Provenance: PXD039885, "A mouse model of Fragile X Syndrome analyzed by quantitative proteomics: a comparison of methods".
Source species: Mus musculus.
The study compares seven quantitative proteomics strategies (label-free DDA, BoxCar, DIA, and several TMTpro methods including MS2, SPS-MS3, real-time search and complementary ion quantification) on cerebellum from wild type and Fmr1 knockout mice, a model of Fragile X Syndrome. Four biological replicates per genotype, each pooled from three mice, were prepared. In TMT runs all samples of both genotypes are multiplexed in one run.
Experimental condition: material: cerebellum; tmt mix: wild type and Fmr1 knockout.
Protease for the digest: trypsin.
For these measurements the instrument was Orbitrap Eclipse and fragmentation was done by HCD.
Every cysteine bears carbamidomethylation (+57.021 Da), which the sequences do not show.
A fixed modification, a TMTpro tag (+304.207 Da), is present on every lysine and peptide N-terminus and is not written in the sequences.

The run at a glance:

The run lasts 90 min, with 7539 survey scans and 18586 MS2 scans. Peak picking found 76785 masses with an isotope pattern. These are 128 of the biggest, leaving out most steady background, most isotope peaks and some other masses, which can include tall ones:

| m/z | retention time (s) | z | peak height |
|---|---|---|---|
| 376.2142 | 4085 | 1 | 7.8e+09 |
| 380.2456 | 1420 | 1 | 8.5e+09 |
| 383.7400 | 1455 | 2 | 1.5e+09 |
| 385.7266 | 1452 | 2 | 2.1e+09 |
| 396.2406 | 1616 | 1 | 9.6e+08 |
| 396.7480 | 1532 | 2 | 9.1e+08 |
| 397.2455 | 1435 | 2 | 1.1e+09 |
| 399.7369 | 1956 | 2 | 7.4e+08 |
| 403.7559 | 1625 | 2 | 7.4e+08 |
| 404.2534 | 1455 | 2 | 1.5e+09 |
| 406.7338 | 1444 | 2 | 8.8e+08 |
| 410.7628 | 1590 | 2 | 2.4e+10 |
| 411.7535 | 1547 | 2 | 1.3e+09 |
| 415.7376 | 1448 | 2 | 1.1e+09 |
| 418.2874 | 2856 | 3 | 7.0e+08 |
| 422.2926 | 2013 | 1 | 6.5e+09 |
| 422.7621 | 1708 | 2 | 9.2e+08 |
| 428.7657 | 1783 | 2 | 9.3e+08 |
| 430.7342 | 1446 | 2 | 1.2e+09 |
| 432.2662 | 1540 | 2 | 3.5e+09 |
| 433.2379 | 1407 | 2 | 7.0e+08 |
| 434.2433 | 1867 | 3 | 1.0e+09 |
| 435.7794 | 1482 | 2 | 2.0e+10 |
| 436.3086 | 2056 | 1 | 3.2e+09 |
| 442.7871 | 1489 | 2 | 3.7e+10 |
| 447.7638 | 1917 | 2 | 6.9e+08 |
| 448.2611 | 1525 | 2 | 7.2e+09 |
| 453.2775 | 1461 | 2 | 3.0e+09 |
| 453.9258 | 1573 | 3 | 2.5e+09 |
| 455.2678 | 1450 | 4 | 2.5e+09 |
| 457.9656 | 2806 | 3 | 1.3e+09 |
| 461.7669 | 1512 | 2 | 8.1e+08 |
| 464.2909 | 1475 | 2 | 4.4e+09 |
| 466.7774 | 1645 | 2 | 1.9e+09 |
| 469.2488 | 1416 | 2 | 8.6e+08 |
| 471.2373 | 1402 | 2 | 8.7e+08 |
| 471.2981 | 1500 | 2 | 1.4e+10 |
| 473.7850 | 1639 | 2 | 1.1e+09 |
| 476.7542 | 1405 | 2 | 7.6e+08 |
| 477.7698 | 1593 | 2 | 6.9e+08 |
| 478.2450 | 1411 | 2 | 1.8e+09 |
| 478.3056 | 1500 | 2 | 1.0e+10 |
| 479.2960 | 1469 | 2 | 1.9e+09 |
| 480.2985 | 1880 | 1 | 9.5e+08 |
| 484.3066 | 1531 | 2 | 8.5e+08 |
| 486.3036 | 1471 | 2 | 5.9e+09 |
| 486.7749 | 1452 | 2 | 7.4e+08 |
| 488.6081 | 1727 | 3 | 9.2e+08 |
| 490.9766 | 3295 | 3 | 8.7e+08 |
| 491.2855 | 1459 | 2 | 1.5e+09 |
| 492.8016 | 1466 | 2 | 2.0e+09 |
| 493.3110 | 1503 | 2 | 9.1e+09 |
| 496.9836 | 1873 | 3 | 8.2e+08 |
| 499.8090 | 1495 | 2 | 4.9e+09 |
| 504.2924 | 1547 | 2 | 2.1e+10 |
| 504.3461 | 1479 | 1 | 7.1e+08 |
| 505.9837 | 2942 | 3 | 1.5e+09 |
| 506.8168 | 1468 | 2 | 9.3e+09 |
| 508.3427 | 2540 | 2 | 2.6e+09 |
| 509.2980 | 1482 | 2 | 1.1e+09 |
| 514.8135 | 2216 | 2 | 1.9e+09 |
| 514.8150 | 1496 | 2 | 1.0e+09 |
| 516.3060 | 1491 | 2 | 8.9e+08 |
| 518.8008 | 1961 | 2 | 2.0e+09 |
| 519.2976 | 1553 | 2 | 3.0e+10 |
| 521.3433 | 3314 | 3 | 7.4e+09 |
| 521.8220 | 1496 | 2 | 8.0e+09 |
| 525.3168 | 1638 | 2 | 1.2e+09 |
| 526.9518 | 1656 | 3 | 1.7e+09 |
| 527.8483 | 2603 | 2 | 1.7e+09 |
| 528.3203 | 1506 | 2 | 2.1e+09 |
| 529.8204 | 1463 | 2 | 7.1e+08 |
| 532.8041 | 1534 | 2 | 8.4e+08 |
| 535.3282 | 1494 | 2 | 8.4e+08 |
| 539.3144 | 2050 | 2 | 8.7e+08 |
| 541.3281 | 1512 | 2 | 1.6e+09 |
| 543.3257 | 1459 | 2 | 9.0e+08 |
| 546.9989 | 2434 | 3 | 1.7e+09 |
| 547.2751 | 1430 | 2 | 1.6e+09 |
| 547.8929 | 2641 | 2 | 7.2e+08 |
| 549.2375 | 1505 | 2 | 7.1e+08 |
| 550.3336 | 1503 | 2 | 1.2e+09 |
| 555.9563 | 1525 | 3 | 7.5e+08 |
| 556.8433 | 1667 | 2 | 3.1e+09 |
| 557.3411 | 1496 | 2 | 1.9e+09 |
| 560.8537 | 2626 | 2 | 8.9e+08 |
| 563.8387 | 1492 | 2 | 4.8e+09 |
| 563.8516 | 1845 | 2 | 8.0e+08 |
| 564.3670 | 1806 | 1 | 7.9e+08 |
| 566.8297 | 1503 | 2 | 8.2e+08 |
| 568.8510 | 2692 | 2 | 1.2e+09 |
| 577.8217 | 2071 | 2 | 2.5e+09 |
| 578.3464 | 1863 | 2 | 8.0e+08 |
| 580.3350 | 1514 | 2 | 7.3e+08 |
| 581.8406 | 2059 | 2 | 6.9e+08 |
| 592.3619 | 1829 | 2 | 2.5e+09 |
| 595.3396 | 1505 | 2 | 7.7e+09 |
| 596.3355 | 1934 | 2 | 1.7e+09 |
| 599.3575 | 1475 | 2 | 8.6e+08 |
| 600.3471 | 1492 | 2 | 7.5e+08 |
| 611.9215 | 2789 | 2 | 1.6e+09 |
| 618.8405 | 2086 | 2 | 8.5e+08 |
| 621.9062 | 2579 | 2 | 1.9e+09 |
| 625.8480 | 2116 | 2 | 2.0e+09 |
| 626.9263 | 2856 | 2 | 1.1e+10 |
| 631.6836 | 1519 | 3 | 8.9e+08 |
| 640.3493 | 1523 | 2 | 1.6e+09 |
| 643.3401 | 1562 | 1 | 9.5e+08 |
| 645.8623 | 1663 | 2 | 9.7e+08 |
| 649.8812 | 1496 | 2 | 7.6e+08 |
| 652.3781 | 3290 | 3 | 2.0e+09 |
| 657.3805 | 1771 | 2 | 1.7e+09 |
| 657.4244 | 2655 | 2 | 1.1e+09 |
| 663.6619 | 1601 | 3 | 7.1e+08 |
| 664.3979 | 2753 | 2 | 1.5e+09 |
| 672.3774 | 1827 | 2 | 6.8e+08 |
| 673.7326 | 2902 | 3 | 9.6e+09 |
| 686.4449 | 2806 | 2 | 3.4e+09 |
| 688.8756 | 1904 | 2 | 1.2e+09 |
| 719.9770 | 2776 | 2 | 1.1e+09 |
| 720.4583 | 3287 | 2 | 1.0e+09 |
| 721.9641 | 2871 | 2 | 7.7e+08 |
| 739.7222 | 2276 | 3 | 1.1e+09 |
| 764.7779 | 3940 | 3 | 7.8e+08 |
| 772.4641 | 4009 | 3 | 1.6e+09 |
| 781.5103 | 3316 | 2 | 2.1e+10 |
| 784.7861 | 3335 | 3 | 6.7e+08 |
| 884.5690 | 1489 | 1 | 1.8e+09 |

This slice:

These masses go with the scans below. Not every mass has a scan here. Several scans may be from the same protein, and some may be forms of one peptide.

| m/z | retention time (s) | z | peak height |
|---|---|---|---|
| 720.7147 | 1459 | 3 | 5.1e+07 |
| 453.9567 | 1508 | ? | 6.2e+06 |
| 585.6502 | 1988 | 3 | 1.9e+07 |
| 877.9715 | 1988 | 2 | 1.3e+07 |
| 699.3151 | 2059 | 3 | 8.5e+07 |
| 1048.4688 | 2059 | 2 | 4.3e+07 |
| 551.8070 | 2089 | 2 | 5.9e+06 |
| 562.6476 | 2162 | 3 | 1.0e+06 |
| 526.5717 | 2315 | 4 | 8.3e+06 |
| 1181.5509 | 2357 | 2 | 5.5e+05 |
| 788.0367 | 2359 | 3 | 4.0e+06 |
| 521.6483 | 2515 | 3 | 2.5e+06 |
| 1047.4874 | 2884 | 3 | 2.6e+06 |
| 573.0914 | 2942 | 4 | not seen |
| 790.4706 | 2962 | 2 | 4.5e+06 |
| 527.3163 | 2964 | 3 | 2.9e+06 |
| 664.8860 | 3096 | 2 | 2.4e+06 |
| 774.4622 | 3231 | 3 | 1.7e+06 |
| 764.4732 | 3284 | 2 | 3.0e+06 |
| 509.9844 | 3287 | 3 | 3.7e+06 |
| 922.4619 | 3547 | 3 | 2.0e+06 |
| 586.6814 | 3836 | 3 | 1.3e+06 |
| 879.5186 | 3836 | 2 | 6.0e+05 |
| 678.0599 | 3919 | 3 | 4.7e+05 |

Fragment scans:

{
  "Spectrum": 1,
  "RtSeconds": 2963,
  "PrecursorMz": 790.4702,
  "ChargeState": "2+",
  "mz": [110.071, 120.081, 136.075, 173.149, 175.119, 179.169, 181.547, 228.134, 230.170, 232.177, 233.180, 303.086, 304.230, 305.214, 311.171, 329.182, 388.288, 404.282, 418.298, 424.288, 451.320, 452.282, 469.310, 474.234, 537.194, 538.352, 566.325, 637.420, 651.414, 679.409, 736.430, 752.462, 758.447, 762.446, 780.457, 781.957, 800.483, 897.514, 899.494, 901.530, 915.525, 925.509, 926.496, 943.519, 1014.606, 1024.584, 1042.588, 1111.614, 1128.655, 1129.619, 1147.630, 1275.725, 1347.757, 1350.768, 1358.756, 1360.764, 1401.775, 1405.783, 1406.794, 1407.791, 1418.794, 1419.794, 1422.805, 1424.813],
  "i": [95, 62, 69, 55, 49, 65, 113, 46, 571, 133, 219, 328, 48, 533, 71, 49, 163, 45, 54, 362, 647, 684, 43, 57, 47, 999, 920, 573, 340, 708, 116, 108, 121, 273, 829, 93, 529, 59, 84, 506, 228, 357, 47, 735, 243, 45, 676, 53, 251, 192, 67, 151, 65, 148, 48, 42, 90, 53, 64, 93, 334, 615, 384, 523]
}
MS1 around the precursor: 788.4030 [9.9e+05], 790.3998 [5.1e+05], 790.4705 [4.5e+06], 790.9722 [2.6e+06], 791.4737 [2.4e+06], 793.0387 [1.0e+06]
Best match: FNLTYVSK [0.99]
Protein: Threonine--tRNA ligase 2, cytoplasmic (Tars3, Q8BLY2)
Fragment ions: 120.081 immonium F | 136.075 immonium Y | 228.134 int. NL | 305.214 cleaved tag | 311.171 int. NLT-H2O | 329.182 int. NLT | 424.288 a(1) | 451.320 y(1) | 452.282 b(1) | 538.352 y(2) | 566.325 b(2) | 637.420 y(3) | 651.414 a(3) | 679.409 b(3) | 752.462 a(4) | 762.446 b(4)-H2O | 780.457 b(4) | 781.957 p-NH3^2+ | 800.483 y(4) | 901.530 y(5) | 915.525 a(5) | 925.509 b(5)-H2O | 926.496 b(5)-NH3 | 943.519 b(5) | 1014.606 y(6) | 1024.584 b(6)-H2O | 1042.588 b(6) | 1111.614 b(7)-H2O | 1128.655 y(7) | 1129.619 b(7)

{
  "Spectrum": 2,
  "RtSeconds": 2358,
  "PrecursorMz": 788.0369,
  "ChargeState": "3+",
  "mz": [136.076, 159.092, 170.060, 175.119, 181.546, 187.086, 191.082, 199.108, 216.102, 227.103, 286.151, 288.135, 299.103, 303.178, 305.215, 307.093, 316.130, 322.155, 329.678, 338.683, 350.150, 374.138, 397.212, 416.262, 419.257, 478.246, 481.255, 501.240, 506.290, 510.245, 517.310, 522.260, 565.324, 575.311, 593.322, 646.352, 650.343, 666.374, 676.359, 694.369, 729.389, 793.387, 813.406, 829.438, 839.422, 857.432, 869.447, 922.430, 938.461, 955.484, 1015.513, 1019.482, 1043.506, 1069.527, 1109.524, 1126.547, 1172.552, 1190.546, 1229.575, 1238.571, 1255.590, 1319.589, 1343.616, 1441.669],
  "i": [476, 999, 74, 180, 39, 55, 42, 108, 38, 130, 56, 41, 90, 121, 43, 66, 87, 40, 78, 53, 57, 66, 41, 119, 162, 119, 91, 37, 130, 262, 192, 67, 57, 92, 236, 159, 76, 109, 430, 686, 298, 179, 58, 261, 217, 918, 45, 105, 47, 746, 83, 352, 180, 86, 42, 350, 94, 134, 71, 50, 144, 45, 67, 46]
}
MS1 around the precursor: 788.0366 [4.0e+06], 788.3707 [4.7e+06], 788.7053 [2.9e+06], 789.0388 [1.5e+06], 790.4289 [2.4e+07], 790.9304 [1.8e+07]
Best match: NSSTYWEGNPEM(ox)ETLQR [0.99]
Protein: Threonine--tRNA ligase 2, cytoplasmic (Tars3, Q8BLY2)
Fragment ions: 136.076 immonium Y | 159.092 immonium W | 175.119 y(1) | 199.108 int. PE-CO | 227.103 int. PE | 286.151 y(2)-NH3 | 288.135 int. WE-CO | 303.178 y(2) | 305.215 cleaved tag | 316.130 int. WE | 322.155 int. YW-CO | 350.150 int. YW | 374.138 int. PEM(ox) | 416.262 y(3) | 419.257 b(1) | 478.246 y(8)-CH4SO^2+ | 501.240 y(8)-H2O^2+ | 506.290 b(2) | 510.245 y(8)^2+ | 517.310 y(4) | 565.324 a(3) | 575.311 b(3)-H2O | 593.322 b(3) | 646.352 y(5) | 666.374 a(4) | 676.359 b(4)-H2O | 694.369 b(4) | 729.389 y(6)-CH4SO | 793.387 y(6) | 829.438 a(5) | 839.422 b(5)-H2O | 857.432 b(5) | 922.430 y(7) | 955.484 y(8)-CH4SO | 1015.513 a(6) | 1019.482 y(8) | 1043.506 b(6) | 1069.527 y(9)-CH4SO | 1126.547 y(10)-CH4SO | 1172.552 b(7) | 1190.546 y(10) | 1229.575 b(8) | 1255.590 y(11)-CH4SO | 1319.589 y(11) | 1343.616 b(9) | 1441.669 y(12)-CH4SO

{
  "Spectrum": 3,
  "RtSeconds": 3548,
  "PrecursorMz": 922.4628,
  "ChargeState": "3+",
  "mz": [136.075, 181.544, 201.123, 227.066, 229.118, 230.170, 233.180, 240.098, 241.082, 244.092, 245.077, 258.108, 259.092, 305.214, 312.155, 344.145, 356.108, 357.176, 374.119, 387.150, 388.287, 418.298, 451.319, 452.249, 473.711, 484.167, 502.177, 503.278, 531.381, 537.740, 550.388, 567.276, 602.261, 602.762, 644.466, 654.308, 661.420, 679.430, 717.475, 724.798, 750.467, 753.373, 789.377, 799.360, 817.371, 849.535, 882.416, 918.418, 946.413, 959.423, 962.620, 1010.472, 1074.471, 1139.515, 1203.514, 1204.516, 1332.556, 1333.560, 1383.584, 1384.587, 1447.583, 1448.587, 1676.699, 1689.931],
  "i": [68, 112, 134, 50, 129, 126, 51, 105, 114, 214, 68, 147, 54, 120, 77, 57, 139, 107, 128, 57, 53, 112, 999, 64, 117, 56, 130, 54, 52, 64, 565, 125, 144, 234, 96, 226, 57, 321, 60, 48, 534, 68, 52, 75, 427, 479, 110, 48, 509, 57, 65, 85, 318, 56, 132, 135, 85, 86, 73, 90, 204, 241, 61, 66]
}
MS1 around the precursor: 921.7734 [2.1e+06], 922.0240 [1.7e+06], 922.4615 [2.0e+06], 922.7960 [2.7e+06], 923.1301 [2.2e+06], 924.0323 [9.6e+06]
Best match: M(ox)DSYEQEEDIDQIVAEVK [0.99]
Protein: Amyloid-beta A4 precursor protein-binding family A member 1 (Apba1, B2RUJ5)
Fragment ions: 136.075 immonium Y | 201.123 int. DI-CO | 227.066 int. ED-H2O | 229.118 int. DI | 240.098 int. EQ-H2O | 241.082 int. EE-H2O | 244.092 int. DQ | 245.077 int. ED | 258.108 int. EQ | 259.092 int. EE | 305.214 cleaved tag | 344.145 int. DID | 356.108 int. EED-H2O | 357.176 int. IDQ | 374.119 int. EED | 387.150 int. EQE | 451.319 y(1) | 452.249 b(1) | 502.177 int. QEED | 503.278 b(2)-CH4SO | 550.388 y(2) | 567.276 b(2) | 654.308 b(3) | 661.420 y(3)-H2O | 679.430 y(3) | 750.467 y(4) | 753.373 b(4)-CH4SO | 789.377 a(4) | 799.360 b(4)-H2O | 817.371 b(4) | 849.535 y(5) | 882.416 b(5)-CH4SO | 918.418 a(5) | 946.413 b(5) | 962.620 y(6) | 1010.472 b(6)-CH4SO | 1074.471 b(6) | 1139.515 b(7)-CH4SO | 1203.514 b(7) | 1204.516 b(7) 13C | 1332.556 b(8) | 1333.560 b(8) 13C | 1383.584 b(9)-CH4SO | 1384.587 b(9)-CH4SO 13C | 1447.583 b(9) | 1448.587 b(9) 13C

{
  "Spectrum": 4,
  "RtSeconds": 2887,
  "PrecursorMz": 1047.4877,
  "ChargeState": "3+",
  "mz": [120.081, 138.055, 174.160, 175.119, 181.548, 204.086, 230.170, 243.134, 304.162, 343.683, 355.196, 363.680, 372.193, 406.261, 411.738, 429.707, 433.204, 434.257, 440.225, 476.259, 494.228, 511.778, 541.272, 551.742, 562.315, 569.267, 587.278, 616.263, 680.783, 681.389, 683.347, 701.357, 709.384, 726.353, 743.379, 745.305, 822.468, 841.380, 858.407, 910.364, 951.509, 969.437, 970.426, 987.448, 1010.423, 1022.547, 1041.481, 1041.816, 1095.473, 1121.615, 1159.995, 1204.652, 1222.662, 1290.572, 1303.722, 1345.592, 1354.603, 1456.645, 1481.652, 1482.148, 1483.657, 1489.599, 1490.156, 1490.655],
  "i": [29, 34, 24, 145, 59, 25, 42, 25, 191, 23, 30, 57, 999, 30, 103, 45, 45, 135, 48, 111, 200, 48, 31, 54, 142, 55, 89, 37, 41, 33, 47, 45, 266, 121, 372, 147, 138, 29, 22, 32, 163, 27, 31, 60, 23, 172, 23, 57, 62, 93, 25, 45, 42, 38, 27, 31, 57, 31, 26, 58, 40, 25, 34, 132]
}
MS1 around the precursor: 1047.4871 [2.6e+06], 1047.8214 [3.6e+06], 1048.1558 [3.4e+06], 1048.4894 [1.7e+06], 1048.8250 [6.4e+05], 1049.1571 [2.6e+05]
Best match: EQFIEAVTVSAGDEEEDEDGPREER [0.99]
Protein: Sodium/calcium exchanger 2 (Slc8a2, Q8K596)
Fragment ions: 120.081 immonium F | 175.119 y(1) | 243.134 int. IE | 304.162 y(2) | 343.683 y(5)^2+ | 363.680 y(6)-NH3^2+ | 372.193 y(6)^2+ | 406.261 a(1) | 429.707 y(7)^2+ | 433.204 y(3) | 434.257 b(1) | 440.225 int. GPRE | 494.228 y(8)^2+ | 551.742 y(9)^2+ | 562.315 b(2) | 616.263 y(10)^2+ | 680.783 y(11)^2+ | 681.389 a(3) | 709.384 b(3) | 726.353 y(6)-NH3 | 743.379 y(6) | 745.305 y(12)^2+ | 822.468 b(4) | 841.380 y(7)-NH3 | 858.407 y(7) | 910.364 y(16)^2+ | 951.509 b(5) | 969.437 y(8)-H2O | 970.426 y(8)-NH3 | 987.448 y(8) | 1010.423 y(18)^2+ | 1022.547 b(6) | 1041.481 p-H2O^3+ | 1041.816 p-NH3^3+ | 1095.473 y(20)^2+ | 1121.615 b(7) | 1159.995 y(21)^2+ | 1204.652 b(8)-H2O | 1222.662 b(8) | 1303.722 b(9)-H2O | 1345.592 y(24)-NH3^2+ | 1483.657 b(24)^2+ | 1489.599 y(12)

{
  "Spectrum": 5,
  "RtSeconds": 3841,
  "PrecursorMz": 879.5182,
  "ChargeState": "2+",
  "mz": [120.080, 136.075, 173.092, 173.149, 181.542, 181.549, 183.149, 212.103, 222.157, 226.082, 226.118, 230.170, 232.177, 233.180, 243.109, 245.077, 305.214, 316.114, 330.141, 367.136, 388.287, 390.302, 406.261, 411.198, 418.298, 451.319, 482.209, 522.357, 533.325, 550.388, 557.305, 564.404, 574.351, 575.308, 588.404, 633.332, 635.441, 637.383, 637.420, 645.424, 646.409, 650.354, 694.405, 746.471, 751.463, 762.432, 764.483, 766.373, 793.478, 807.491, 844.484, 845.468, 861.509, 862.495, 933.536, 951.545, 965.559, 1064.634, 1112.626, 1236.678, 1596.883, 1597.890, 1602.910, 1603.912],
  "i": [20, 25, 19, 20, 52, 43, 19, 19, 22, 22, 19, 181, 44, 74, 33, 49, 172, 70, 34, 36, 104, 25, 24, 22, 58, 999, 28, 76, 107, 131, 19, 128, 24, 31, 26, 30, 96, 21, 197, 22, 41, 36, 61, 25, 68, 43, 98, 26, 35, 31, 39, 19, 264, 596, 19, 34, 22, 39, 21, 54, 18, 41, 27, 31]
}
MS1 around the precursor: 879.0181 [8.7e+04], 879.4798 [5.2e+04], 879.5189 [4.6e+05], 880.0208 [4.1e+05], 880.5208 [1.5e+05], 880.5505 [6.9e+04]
Best match: LDLFSALGDAK [0.99]
Protein: Macoilin (Maco1, Q7TQE6)
Fragment ions: 120.080 immonium F | 305.214 cleaved tag | 390.302 a(1) | 418.298 b(1) | 451.319 y(1) | 522.357 y(2) | 533.325 b(2) | 637.383 y(3) | 646.409 b(3) | 694.405 y(4) | 793.478 b(4) | 807.491 y(5) | 862.495 b(5)-H2O | 933.536 b(6)-H2O | 951.545 b(6) | 965.559 y(7) | 1064.634 b(7) | 1112.626 y(8) | 1236.678 b(9)

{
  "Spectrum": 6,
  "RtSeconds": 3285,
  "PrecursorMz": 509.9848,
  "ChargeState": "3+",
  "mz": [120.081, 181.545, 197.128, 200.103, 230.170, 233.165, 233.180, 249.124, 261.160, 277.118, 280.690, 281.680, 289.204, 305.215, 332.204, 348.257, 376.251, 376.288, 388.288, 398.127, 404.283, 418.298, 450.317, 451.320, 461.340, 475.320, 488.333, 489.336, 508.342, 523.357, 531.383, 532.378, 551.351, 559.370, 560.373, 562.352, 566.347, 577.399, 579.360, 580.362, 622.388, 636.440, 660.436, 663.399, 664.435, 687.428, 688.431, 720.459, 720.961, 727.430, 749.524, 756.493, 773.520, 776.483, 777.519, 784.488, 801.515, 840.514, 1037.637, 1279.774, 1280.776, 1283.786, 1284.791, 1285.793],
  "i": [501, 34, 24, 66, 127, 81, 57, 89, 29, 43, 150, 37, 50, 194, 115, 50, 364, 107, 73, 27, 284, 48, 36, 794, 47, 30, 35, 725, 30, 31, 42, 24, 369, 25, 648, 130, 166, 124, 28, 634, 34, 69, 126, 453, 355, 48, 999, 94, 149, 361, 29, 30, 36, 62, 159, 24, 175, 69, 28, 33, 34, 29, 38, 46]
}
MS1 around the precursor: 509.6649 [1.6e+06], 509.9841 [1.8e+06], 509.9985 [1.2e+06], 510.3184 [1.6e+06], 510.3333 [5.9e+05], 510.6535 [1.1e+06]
Best match: AIAQLFEK [0.99]
Protein: Tyrosine-protein phosphatase non-receptor type 12 (Ptpn12, P35831)
Fragment ions: 120.081 immonium F | 200.103 int. AQ | 233.165 int. LF-CO | 249.124 int. FE-CO | 261.160 int. LF | 277.118 int. FE | 281.680 y(2)-H2O^2+ | 305.215 cleaved tag | 348.257 a(1) | 376.251 b(1) | 451.320 y(1) | 461.340 a(2) | 489.336 b(2) | 532.378 a(3) | 560.373 b(3) | 562.352 y(2)-H2O | 580.362 y(2) | 660.436 a(4) | 688.431 b(4) | 727.430 y(3) | 773.520 a(5) | 784.488 b(5)-NH3 | 801.515 b(5) | 840.514 y(4)

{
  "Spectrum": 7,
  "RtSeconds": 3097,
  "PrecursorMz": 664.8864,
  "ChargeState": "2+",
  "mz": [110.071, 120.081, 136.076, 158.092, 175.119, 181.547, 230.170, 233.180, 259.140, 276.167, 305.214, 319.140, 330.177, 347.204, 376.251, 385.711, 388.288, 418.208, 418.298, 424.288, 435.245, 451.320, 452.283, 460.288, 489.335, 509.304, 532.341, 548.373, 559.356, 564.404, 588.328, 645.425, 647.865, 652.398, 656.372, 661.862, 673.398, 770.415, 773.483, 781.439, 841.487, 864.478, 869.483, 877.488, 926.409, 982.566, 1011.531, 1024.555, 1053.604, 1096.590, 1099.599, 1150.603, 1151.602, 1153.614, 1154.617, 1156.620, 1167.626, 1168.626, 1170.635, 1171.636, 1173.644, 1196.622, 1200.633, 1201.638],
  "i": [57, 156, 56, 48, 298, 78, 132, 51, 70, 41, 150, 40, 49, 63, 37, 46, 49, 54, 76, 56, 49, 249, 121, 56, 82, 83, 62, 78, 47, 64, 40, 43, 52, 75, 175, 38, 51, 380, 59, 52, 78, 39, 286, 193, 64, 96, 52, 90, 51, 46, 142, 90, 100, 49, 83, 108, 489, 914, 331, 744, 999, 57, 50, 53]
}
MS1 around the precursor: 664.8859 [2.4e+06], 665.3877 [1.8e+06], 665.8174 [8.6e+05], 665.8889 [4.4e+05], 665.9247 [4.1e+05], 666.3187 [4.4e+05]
Best match: FGFNVIATR [0.99]
Protein: Proteasome adapter and scaffold protein ECM29 (Ecpas, Q6PDI5)
Fragment ions: 120.081 immonium F | 158.092 y(1)-NH3 | 175.119 y(1) | 259.140 y(2)-NH3 | 276.167 y(2) | 305.214 cleaved tag | 319.140 int. GFN | 330.177 y(3)-NH3 | 347.204 y(3) | 418.208 int. GFNV | 424.288 a(1) | 452.283 b(1) | 460.288 y(4) | 509.304 b(2) | 559.356 y(5) | 656.372 b(3) | 673.398 y(6) | 770.415 b(4) | 841.487 a(5) | 869.483 b(5) | 877.488 y(8) | 982.566 b(6) | 1053.604 b(7)

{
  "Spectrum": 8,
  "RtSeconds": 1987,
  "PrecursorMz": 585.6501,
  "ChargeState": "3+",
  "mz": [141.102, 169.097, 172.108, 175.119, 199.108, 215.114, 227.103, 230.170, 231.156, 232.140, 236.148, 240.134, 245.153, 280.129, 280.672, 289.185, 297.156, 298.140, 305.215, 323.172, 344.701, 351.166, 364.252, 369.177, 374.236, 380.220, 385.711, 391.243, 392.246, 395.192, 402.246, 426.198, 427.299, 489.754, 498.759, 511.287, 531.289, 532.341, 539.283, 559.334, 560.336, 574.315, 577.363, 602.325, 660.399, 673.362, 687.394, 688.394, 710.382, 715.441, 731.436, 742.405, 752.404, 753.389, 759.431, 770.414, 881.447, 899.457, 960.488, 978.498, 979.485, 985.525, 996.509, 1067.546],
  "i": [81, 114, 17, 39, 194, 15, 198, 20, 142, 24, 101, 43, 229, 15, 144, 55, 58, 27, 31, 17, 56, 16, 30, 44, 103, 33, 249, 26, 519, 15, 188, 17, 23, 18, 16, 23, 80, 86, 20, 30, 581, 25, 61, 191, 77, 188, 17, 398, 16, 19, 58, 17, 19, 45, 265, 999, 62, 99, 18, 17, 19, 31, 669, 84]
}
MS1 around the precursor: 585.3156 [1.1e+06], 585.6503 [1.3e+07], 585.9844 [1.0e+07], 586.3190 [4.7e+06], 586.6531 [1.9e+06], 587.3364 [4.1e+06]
Best match: SPAQAPEPAAEGLGR [0.99]
Protein: Apical junction component 1 homolog (Ajm1, A2AJA9)
Fragment ions: 141.102 int. PA-CO | 169.097 int. PA | 175.119 y(1) | 199.108 int. PE-CO | 215.114 y(2)-NH3 | 227.103 int. PE | 232.140 y(2) | 240.134 int. PAA | 280.129 int. APE-H2O | 297.156 int. PAQ | 298.140 int. APE | 305.215 cleaved tag | 364.252 a(1) | 369.177 int. EPAA | 385.711 y(8)^2+ | 392.246 b(1) | 395.192 int. APEP | 402.246 y(4) | 426.198 int. QAPE | 489.754 y(10)-H2O^2+ | 498.759 y(10)^2+ | 531.289 y(5) | 532.341 a(3) | 539.283 int. PAAEGL | 560.336 b(3) | 602.325 y(6) | 660.399 a(4) | 673.362 y(7) | 688.394 b(4) | 731.436 a(5) | 742.405 b(5)-NH3 | 752.404 y(8)-H2O | 753.389 y(8)-NH3 | 759.431 b(5) | 770.414 y(8) | 881.447 y(9)-H2O | 899.457 y(9) | 978.498 y(10)-H2O | 979.485 y(10)-NH3 | 985.525 b(7) | 996.509 y(10) | 1067.546 y(11)

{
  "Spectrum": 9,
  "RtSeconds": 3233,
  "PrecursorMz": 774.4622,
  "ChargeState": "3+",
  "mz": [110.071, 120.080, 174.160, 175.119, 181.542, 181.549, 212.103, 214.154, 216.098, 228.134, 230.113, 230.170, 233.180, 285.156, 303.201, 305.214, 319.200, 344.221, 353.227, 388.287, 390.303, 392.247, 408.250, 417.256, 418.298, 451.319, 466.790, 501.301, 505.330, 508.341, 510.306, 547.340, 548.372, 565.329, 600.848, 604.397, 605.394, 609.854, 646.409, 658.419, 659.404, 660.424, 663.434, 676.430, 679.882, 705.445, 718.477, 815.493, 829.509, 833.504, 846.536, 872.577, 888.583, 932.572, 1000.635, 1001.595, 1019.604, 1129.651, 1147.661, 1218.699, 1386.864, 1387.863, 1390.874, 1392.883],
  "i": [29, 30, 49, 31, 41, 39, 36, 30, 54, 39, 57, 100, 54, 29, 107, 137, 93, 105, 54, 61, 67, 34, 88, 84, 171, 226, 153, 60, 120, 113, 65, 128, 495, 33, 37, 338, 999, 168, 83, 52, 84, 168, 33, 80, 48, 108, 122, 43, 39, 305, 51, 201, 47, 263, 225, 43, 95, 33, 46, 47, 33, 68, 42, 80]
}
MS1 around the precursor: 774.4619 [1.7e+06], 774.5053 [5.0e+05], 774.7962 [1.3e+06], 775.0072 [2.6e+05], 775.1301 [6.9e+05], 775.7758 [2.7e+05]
Best match: SLVTQVSQATGVQLPGK [0.99]
Protein: E1A-binding protein p400 (Ep400, Q8CHI8)
Fragment ions: 212.103 int. TQ-H2O | 216.098 int. SQ | 228.134 int. QV | 230.113 int. TQ | 285.156 int. GVQ | 303.201 y(3)^2+ | 305.214 cleaved tag | 392.247 b(1) | 451.319 y(1) | 505.330 b(2) | 508.341 y(2) | 604.397 b(3) | 605.394 y(3) | 705.445 b(4) | 718.477 y(4) | 815.493 b(5)-H2O | 829.509 y(5)-NH3 | 833.504 b(5) | 846.536 y(5) | 932.572 b(6) | 1001.595 b(7)-H2O | 1019.604 b(7) | 1129.651 b(8)-H2O | 1147.661 b(8) | 1218.699 b(9)

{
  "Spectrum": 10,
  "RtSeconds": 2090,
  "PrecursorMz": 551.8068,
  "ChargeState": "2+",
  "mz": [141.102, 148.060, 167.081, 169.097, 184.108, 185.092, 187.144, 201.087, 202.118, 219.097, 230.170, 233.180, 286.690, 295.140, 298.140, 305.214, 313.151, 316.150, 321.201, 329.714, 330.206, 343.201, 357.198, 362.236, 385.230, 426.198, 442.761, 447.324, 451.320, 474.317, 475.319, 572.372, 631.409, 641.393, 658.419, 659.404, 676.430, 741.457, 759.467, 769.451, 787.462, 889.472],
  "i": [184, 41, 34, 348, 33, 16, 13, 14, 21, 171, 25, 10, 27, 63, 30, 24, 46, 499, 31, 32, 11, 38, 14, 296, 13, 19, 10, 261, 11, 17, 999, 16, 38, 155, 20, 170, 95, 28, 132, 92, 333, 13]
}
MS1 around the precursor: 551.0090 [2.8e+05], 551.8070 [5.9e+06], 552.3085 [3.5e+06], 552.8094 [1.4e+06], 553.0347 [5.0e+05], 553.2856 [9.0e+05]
Best match: GIPSQPAE [0.99]
Protein: Oxysterol-binding protein-related protein 11 (Osbpl11, Q8CI95)
Fragment ions: 141.102 int. PA-CO | 148.060 y(1) | 167.081 int. PS-H2O | 169.097 int. PA | 185.092 int. PS | 201.087 y(2)-H2O | 219.097 y(2) | 295.140 int. PSQ-H2O | 298.140 y(3)-H2O | 305.214 cleaved tag | 313.151 int. PSQ | 316.150 y(3) | 362.236 b(1) | 426.198 y(4)-H2O | 447.324 a(2) | 475.319 b(2) | 572.372 b(3) | 631.409 a(4) | 641.393 b(4)-H2O | 659.404 b(4) | 759.467 a(5) | 769.451 b(5)-H2O | 787.462 b(5)

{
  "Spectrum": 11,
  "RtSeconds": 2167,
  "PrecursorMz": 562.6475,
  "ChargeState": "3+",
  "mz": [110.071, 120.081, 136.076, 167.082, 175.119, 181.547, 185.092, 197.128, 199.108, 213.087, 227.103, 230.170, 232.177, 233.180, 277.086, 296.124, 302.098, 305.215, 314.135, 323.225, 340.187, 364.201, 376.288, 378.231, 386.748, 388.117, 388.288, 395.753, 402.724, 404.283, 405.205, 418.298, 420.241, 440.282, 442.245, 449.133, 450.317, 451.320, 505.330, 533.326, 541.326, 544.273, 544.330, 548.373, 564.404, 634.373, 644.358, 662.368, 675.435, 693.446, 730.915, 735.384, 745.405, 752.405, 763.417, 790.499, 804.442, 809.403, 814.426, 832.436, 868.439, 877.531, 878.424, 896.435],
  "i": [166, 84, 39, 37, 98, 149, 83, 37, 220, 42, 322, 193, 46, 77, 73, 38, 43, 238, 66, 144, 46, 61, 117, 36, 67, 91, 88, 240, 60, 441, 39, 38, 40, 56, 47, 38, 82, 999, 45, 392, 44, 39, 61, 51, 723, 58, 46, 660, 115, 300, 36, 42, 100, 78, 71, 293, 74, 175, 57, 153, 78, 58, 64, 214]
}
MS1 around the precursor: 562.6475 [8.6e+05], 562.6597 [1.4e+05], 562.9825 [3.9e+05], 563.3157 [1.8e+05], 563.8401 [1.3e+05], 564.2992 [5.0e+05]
Best match: VEEM(ox)SPELK [0.99]
Protein: Ubiquitin carboxyl-terminal hydrolase 34 (Usp34, Q6ZQ93)
Fragment ions: 167.082 int. SP-H2O | 185.092 int. SP | 199.108 int. PE-CO | 227.103 int. PE | 277.086 int. EM(ox) | 296.124 int. SPE-H2O | 305.215 cleaved tag | 314.135 int. SPE | 340.187 int. PEL | 376.288 a(1) | 386.748 y(4)-H2O^2+ | 395.753 y(4)^2+ | 404.283 b(1) | 451.320 y(1) | 505.330 a(2) | 533.326 b(2) | 564.404 y(2) | 634.373 a(3) | 644.358 b(3)-H2O | 662.368 b(3) | 675.435 y(3)-H2O | 693.446 y(3) | 745.405 b(4)-CH4SO | 790.499 y(4) | 809.403 b(4) | 832.436 b(5)-CH4SO | 868.439 a(5) | 877.531 y(5) | 878.424 b(5)-H2O | 896.435 b(5)

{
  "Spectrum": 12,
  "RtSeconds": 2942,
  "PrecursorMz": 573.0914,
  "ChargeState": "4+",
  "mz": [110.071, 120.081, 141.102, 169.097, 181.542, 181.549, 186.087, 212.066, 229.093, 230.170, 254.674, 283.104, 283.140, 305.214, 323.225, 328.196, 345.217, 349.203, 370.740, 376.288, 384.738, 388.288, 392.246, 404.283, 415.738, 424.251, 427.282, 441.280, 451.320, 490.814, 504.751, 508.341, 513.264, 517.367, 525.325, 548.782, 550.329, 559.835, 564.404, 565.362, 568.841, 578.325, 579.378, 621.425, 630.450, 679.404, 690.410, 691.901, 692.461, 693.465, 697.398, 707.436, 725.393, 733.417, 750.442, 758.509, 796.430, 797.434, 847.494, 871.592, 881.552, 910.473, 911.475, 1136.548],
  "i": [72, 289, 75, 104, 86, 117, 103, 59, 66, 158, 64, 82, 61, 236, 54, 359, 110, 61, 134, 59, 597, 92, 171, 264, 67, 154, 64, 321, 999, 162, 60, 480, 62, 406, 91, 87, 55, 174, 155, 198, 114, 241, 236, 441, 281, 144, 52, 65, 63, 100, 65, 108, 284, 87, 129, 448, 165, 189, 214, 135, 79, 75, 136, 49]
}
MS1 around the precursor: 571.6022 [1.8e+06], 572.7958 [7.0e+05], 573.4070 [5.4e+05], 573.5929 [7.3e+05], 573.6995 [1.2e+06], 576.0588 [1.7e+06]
Best match: VHNLLVSSLDTVQAGK [0.99]
Protein: HEAT repeat-containing protein 5B (Heatr5b, Q8C547)
Fragment ions: 110.071 immonium H | 254.674 y(2)^2+ | 305.214 cleaved tag | 328.196 b(3)^2+ | 376.288 a(1) | 384.738 b(4)^2+ | 404.283 b(1) | 441.280 b(5)^2+ | 451.320 y(1) | 490.814 b(6)^2+ | 508.341 y(2) | 525.325 b(7)-H2O^2+ | 579.378 y(3) | 690.410 y(4)-NH3 | 691.901 b(10)^2+ | 707.436 y(4) | 733.417 b(11)-H2O^2+ | 881.552 b(5)
Likely co-fragmented peptide: SWFANNAGLK (3+), giving 564.404 y(2) | 578.325 b(2) | 621.425 y(3) | 692.461 y(4) | 725.393 b(3) | 796.430 b(4) | 910.473 b(5)

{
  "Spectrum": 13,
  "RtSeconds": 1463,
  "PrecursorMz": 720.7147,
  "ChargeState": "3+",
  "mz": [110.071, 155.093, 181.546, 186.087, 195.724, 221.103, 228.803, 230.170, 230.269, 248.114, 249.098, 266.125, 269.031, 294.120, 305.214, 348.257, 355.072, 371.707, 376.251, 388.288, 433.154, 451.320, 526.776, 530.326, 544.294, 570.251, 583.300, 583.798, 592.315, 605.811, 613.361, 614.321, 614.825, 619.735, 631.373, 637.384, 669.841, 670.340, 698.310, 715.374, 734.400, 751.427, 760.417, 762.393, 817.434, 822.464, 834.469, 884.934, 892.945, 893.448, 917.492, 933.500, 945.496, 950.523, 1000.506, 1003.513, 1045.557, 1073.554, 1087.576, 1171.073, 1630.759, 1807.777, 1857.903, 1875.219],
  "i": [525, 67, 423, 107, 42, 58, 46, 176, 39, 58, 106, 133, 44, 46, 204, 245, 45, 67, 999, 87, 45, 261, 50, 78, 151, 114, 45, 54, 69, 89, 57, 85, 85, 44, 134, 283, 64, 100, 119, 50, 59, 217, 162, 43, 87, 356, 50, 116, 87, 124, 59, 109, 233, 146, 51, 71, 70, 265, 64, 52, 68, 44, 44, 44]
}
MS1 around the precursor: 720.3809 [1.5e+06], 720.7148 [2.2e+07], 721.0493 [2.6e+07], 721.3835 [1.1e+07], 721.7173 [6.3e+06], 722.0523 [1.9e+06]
Best match: APGTEGQQHQANGEK [0.99]
Protein: Protein lifeguard 2 (Faim2, Q8K097)
Fragment ions: 110.071 immonium H | 186.087 int. GQ | 266.125 int. QH | 305.214 cleaved tag | 348.257 a(1) | 376.251 b(1) | 451.320 y(1) | 530.326 b(3) | 544.294 y(7)^2+ | 570.251 int. PGTEGQ | 605.811 b(9)^2+ | 613.361 b(4)-H2O | 631.373 b(4) | 637.384 y(3) | 669.841 b(10)^2+ | 670.340 b(10)^2+ 13C | 734.400 y(4)-NH3 | 751.427 y(4) | 760.417 b(5) | 817.434 b(6) | 822.464 y(5) | 892.945 y(14)^2+ | 893.448 y(14)^2+ 13C | 933.500 y(6)-NH3 | 945.496 b(7) | 950.523 y(6) | 1045.557 a(8) | 1073.554 b(8) | 1087.576 y(7)

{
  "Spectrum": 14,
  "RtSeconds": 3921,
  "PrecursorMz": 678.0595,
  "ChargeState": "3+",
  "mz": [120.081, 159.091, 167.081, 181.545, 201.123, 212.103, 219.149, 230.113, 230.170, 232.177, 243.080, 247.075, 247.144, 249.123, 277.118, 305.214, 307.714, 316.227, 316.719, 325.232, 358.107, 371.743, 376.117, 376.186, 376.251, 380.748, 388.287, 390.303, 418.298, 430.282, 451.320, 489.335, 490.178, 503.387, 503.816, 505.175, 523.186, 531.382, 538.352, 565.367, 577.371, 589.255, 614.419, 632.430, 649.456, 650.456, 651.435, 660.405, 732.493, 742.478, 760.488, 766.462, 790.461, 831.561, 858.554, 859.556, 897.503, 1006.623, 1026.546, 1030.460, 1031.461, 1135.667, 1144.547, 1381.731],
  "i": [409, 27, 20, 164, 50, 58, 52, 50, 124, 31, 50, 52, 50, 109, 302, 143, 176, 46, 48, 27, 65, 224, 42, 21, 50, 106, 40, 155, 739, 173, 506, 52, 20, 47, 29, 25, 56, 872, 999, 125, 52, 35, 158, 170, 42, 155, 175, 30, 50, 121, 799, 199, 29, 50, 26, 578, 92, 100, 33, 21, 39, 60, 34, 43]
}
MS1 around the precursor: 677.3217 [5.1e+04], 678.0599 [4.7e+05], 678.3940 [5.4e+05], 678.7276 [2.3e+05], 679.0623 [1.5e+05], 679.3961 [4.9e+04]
Best match: IITQVFEMDISK [0.99]
Protein: TBC1 domain family member 4 (Tbc1d4, Q8BYJ6)
Fragment ions: 120.081 immonium F | 201.123 int. IS | 212.103 int. TQ-H2O | 219.149 int. VF-CO | 230.113 int. TQ | 247.075 int. MD | 247.144 int. VF | 249.123 int. FE-CO | 277.118 int. FE | 305.214 cleaved tag | 358.107 int. EMD-H2O | 376.117 int. EMD | 376.186 int. VFE | 390.303 a(1) | 418.298 b(1) | 451.320 y(1) | 503.387 a(2) | 523.186 int. FEMD | 531.382 b(2) | 538.352 y(2) | 614.419 b(3)-H2O | 632.430 b(3) | 651.435 y(3) | 732.493 a(4) | 742.478 b(4)-H2O | 760.488 b(4) | 766.462 y(4) | 831.561 a(5) | 859.556 b(5) | 897.503 y(5) | 1006.623 b(6) | 1026.546 y(6) | 1135.667 b(7) | 1381.731 b(9)

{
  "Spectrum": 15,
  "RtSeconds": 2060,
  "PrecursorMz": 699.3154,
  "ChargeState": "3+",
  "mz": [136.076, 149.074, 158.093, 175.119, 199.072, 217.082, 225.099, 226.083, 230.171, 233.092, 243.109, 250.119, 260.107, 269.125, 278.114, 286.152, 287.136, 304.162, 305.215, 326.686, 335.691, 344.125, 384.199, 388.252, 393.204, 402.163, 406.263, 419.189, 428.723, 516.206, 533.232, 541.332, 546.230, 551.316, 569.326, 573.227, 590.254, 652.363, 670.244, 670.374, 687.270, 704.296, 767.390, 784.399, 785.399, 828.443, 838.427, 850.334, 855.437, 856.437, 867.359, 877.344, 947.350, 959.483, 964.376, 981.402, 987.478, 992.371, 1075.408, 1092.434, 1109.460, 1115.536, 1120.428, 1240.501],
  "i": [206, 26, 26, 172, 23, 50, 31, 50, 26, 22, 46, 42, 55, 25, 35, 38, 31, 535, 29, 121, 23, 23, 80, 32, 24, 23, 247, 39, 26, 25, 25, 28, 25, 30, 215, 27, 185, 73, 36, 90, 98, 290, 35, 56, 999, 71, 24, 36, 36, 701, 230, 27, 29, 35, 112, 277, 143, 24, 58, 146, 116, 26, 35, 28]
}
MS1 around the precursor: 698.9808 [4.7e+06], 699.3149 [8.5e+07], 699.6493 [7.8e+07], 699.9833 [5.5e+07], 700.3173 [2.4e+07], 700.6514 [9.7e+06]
Best match: TYTDAMQNYNGNDER [0.99]
Protein: Tetraspanin-7 (Tspan7, Q62283)
Fragment ions: 136.076 immonium Y | 158.093 y(1)-NH3 | 175.119 y(1) | 199.072 int. TD-H2O | 217.082 int. TD | 243.109 int. QN | 250.119 int. NY-CO | 260.107 int. MQ | 278.114 int. NY | 286.152 y(2)-H2O | 287.136 y(2)-NH3 | 304.162 y(2) | 305.215 cleaved tag | 402.163 y(3)-NH3 | 406.263 b(1) | 419.189 y(3) | 516.206 y(4)-NH3 | 533.232 y(4) | 541.332 a(2) | 546.230 y(9)-H2O^2+ | 551.316 b(2)-H2O | 569.326 b(2) | 573.227 y(5)-NH3 | 590.254 y(5) | 652.363 b(3)-H2O | 670.374 b(3) | 687.270 y(6)-NH3 | 704.296 y(6) | 767.390 b(4)-H2O | 785.399 b(4) | 828.443 a(5) | 838.427 b(5)-H2O | 850.334 y(7)-NH3 | 856.437 b(5) | 867.359 y(7) | 959.483 a(6) | 964.376 y(8)-NH3 | 981.402 y(8) | 987.478 b(6) | 1092.434 y(9)-NH3 | 1109.460 y(9) | 1115.536 b(7) | 1240.501 y(10)

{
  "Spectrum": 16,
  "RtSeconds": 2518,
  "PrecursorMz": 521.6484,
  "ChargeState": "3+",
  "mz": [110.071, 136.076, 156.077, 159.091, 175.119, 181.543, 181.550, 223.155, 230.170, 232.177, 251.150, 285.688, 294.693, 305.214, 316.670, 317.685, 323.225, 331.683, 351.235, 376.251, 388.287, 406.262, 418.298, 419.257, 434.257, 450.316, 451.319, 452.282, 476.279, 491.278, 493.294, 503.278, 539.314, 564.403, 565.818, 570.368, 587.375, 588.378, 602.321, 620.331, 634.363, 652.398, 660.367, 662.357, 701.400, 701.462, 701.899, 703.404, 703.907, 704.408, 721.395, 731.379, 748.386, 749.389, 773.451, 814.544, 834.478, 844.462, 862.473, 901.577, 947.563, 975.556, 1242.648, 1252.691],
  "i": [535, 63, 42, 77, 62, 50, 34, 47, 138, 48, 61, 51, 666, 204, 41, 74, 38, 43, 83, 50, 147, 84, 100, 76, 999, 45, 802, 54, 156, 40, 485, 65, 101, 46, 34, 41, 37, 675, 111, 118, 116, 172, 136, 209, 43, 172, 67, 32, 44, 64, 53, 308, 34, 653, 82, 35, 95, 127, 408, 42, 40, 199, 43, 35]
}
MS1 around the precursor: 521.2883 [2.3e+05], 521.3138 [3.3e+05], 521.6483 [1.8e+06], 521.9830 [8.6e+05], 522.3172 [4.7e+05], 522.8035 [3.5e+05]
Best match: NGWSLLHK [0.99]
Protein: Rabankyrin-5 (Ankfy1, Q810B6)
Fragment ions: 110.071 immonium H | 159.091 immonium W | 223.155 int. LH-CO | 251.150 int. LH | 294.693 y(2)^2+ | 305.214 cleaved tag | 351.235 y(3)^2+ | 419.257 b(1) | 451.319 y(1) | 476.279 b(2) | 570.368 y(2)-H2O | 588.378 y(2) | 634.363 a(3) | 662.357 b(3) | 701.462 y(3) | 721.395 a(4) | 731.379 b(4)-H2O | 749.389 b(4) | 814.544 y(4) | 834.478 a(5) | 844.462 b(5)-H2O | 862.473 b(5) | 901.577 y(5) | 947.563 a(6) | 975.556 b(6)

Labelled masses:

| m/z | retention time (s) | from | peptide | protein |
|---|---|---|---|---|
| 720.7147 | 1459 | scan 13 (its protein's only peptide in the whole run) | APGTEGQQHQANGEK | Faim2 (rests on one peptide) |
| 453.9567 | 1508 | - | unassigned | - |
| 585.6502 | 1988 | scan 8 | SPAQAPEPAAEGLGR | Ajm1 |
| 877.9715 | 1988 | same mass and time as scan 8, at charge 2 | SPAQAPEPAAEGLGR | Ajm1 |
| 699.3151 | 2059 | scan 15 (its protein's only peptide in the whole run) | TYTDAMQNYNGNDER | Tspan7 (rests on one peptide) |
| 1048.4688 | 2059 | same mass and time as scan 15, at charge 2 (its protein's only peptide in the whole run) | TYTDAMQNYNGNDER | Tspan7 (rests on one peptide) |
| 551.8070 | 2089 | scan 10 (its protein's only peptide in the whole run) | GIPSQPAE | Osbpl11 (rests on one peptide) |
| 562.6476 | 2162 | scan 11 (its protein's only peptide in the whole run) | VEEM(ox)SPELK | Usp34 (rests on one peptide) |
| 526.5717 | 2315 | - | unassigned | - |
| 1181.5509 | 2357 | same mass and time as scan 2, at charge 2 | NSSTYWEGNPEM(ox)ETLQR | Tars3 |
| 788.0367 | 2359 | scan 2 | NSSTYWEGNPEM(ox)ETLQR | Tars3 |
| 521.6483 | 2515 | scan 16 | NGWSLLHK | Ankfy1 |
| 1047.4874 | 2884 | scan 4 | EQFIEAVTVSAGDEEEDEDGPREER | Slc8a2 |
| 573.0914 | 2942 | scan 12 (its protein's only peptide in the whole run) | VHNLLVSSLDTVQAGK | Heatr5b (rests on one peptide) |
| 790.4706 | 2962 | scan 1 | FNLTYVSK | Tars3 |
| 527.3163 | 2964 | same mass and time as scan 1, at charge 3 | FNLTYVSK | Tars3 |
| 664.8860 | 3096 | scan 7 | FGFNVIATR | Ecpas |
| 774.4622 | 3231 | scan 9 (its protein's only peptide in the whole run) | SLVTQVSQATGVQLPGK | Ep400 (rests on one peptide) |
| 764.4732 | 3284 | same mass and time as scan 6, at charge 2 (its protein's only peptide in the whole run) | AIAQLFEK | Ptpn12 (rests on one peptide) |
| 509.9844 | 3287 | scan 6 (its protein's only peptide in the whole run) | AIAQLFEK | Ptpn12 (rests on one peptide) |
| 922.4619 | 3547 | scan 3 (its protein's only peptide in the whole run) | M(ox)DSYEQEEDIDQIVAEVK | Apba1 (rests on one peptide) |
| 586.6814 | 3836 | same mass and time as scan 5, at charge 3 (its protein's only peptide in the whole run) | LDLFSALGDAK | Maco1 (rests on one peptide) |
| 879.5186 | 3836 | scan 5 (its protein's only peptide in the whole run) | LDLFSALGDAK | Maco1 (rests on one peptide) |
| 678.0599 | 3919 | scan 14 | IITQVFEMDISK | Tbc1d4 |

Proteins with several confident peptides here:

- Scans 1 and 2: 2 peptides of Threonine--tRNA ligase 2, cytoplasmic (Tars3, Q8BLY2). These scans cover residues 347-363 and 638-645 of its 790 residues.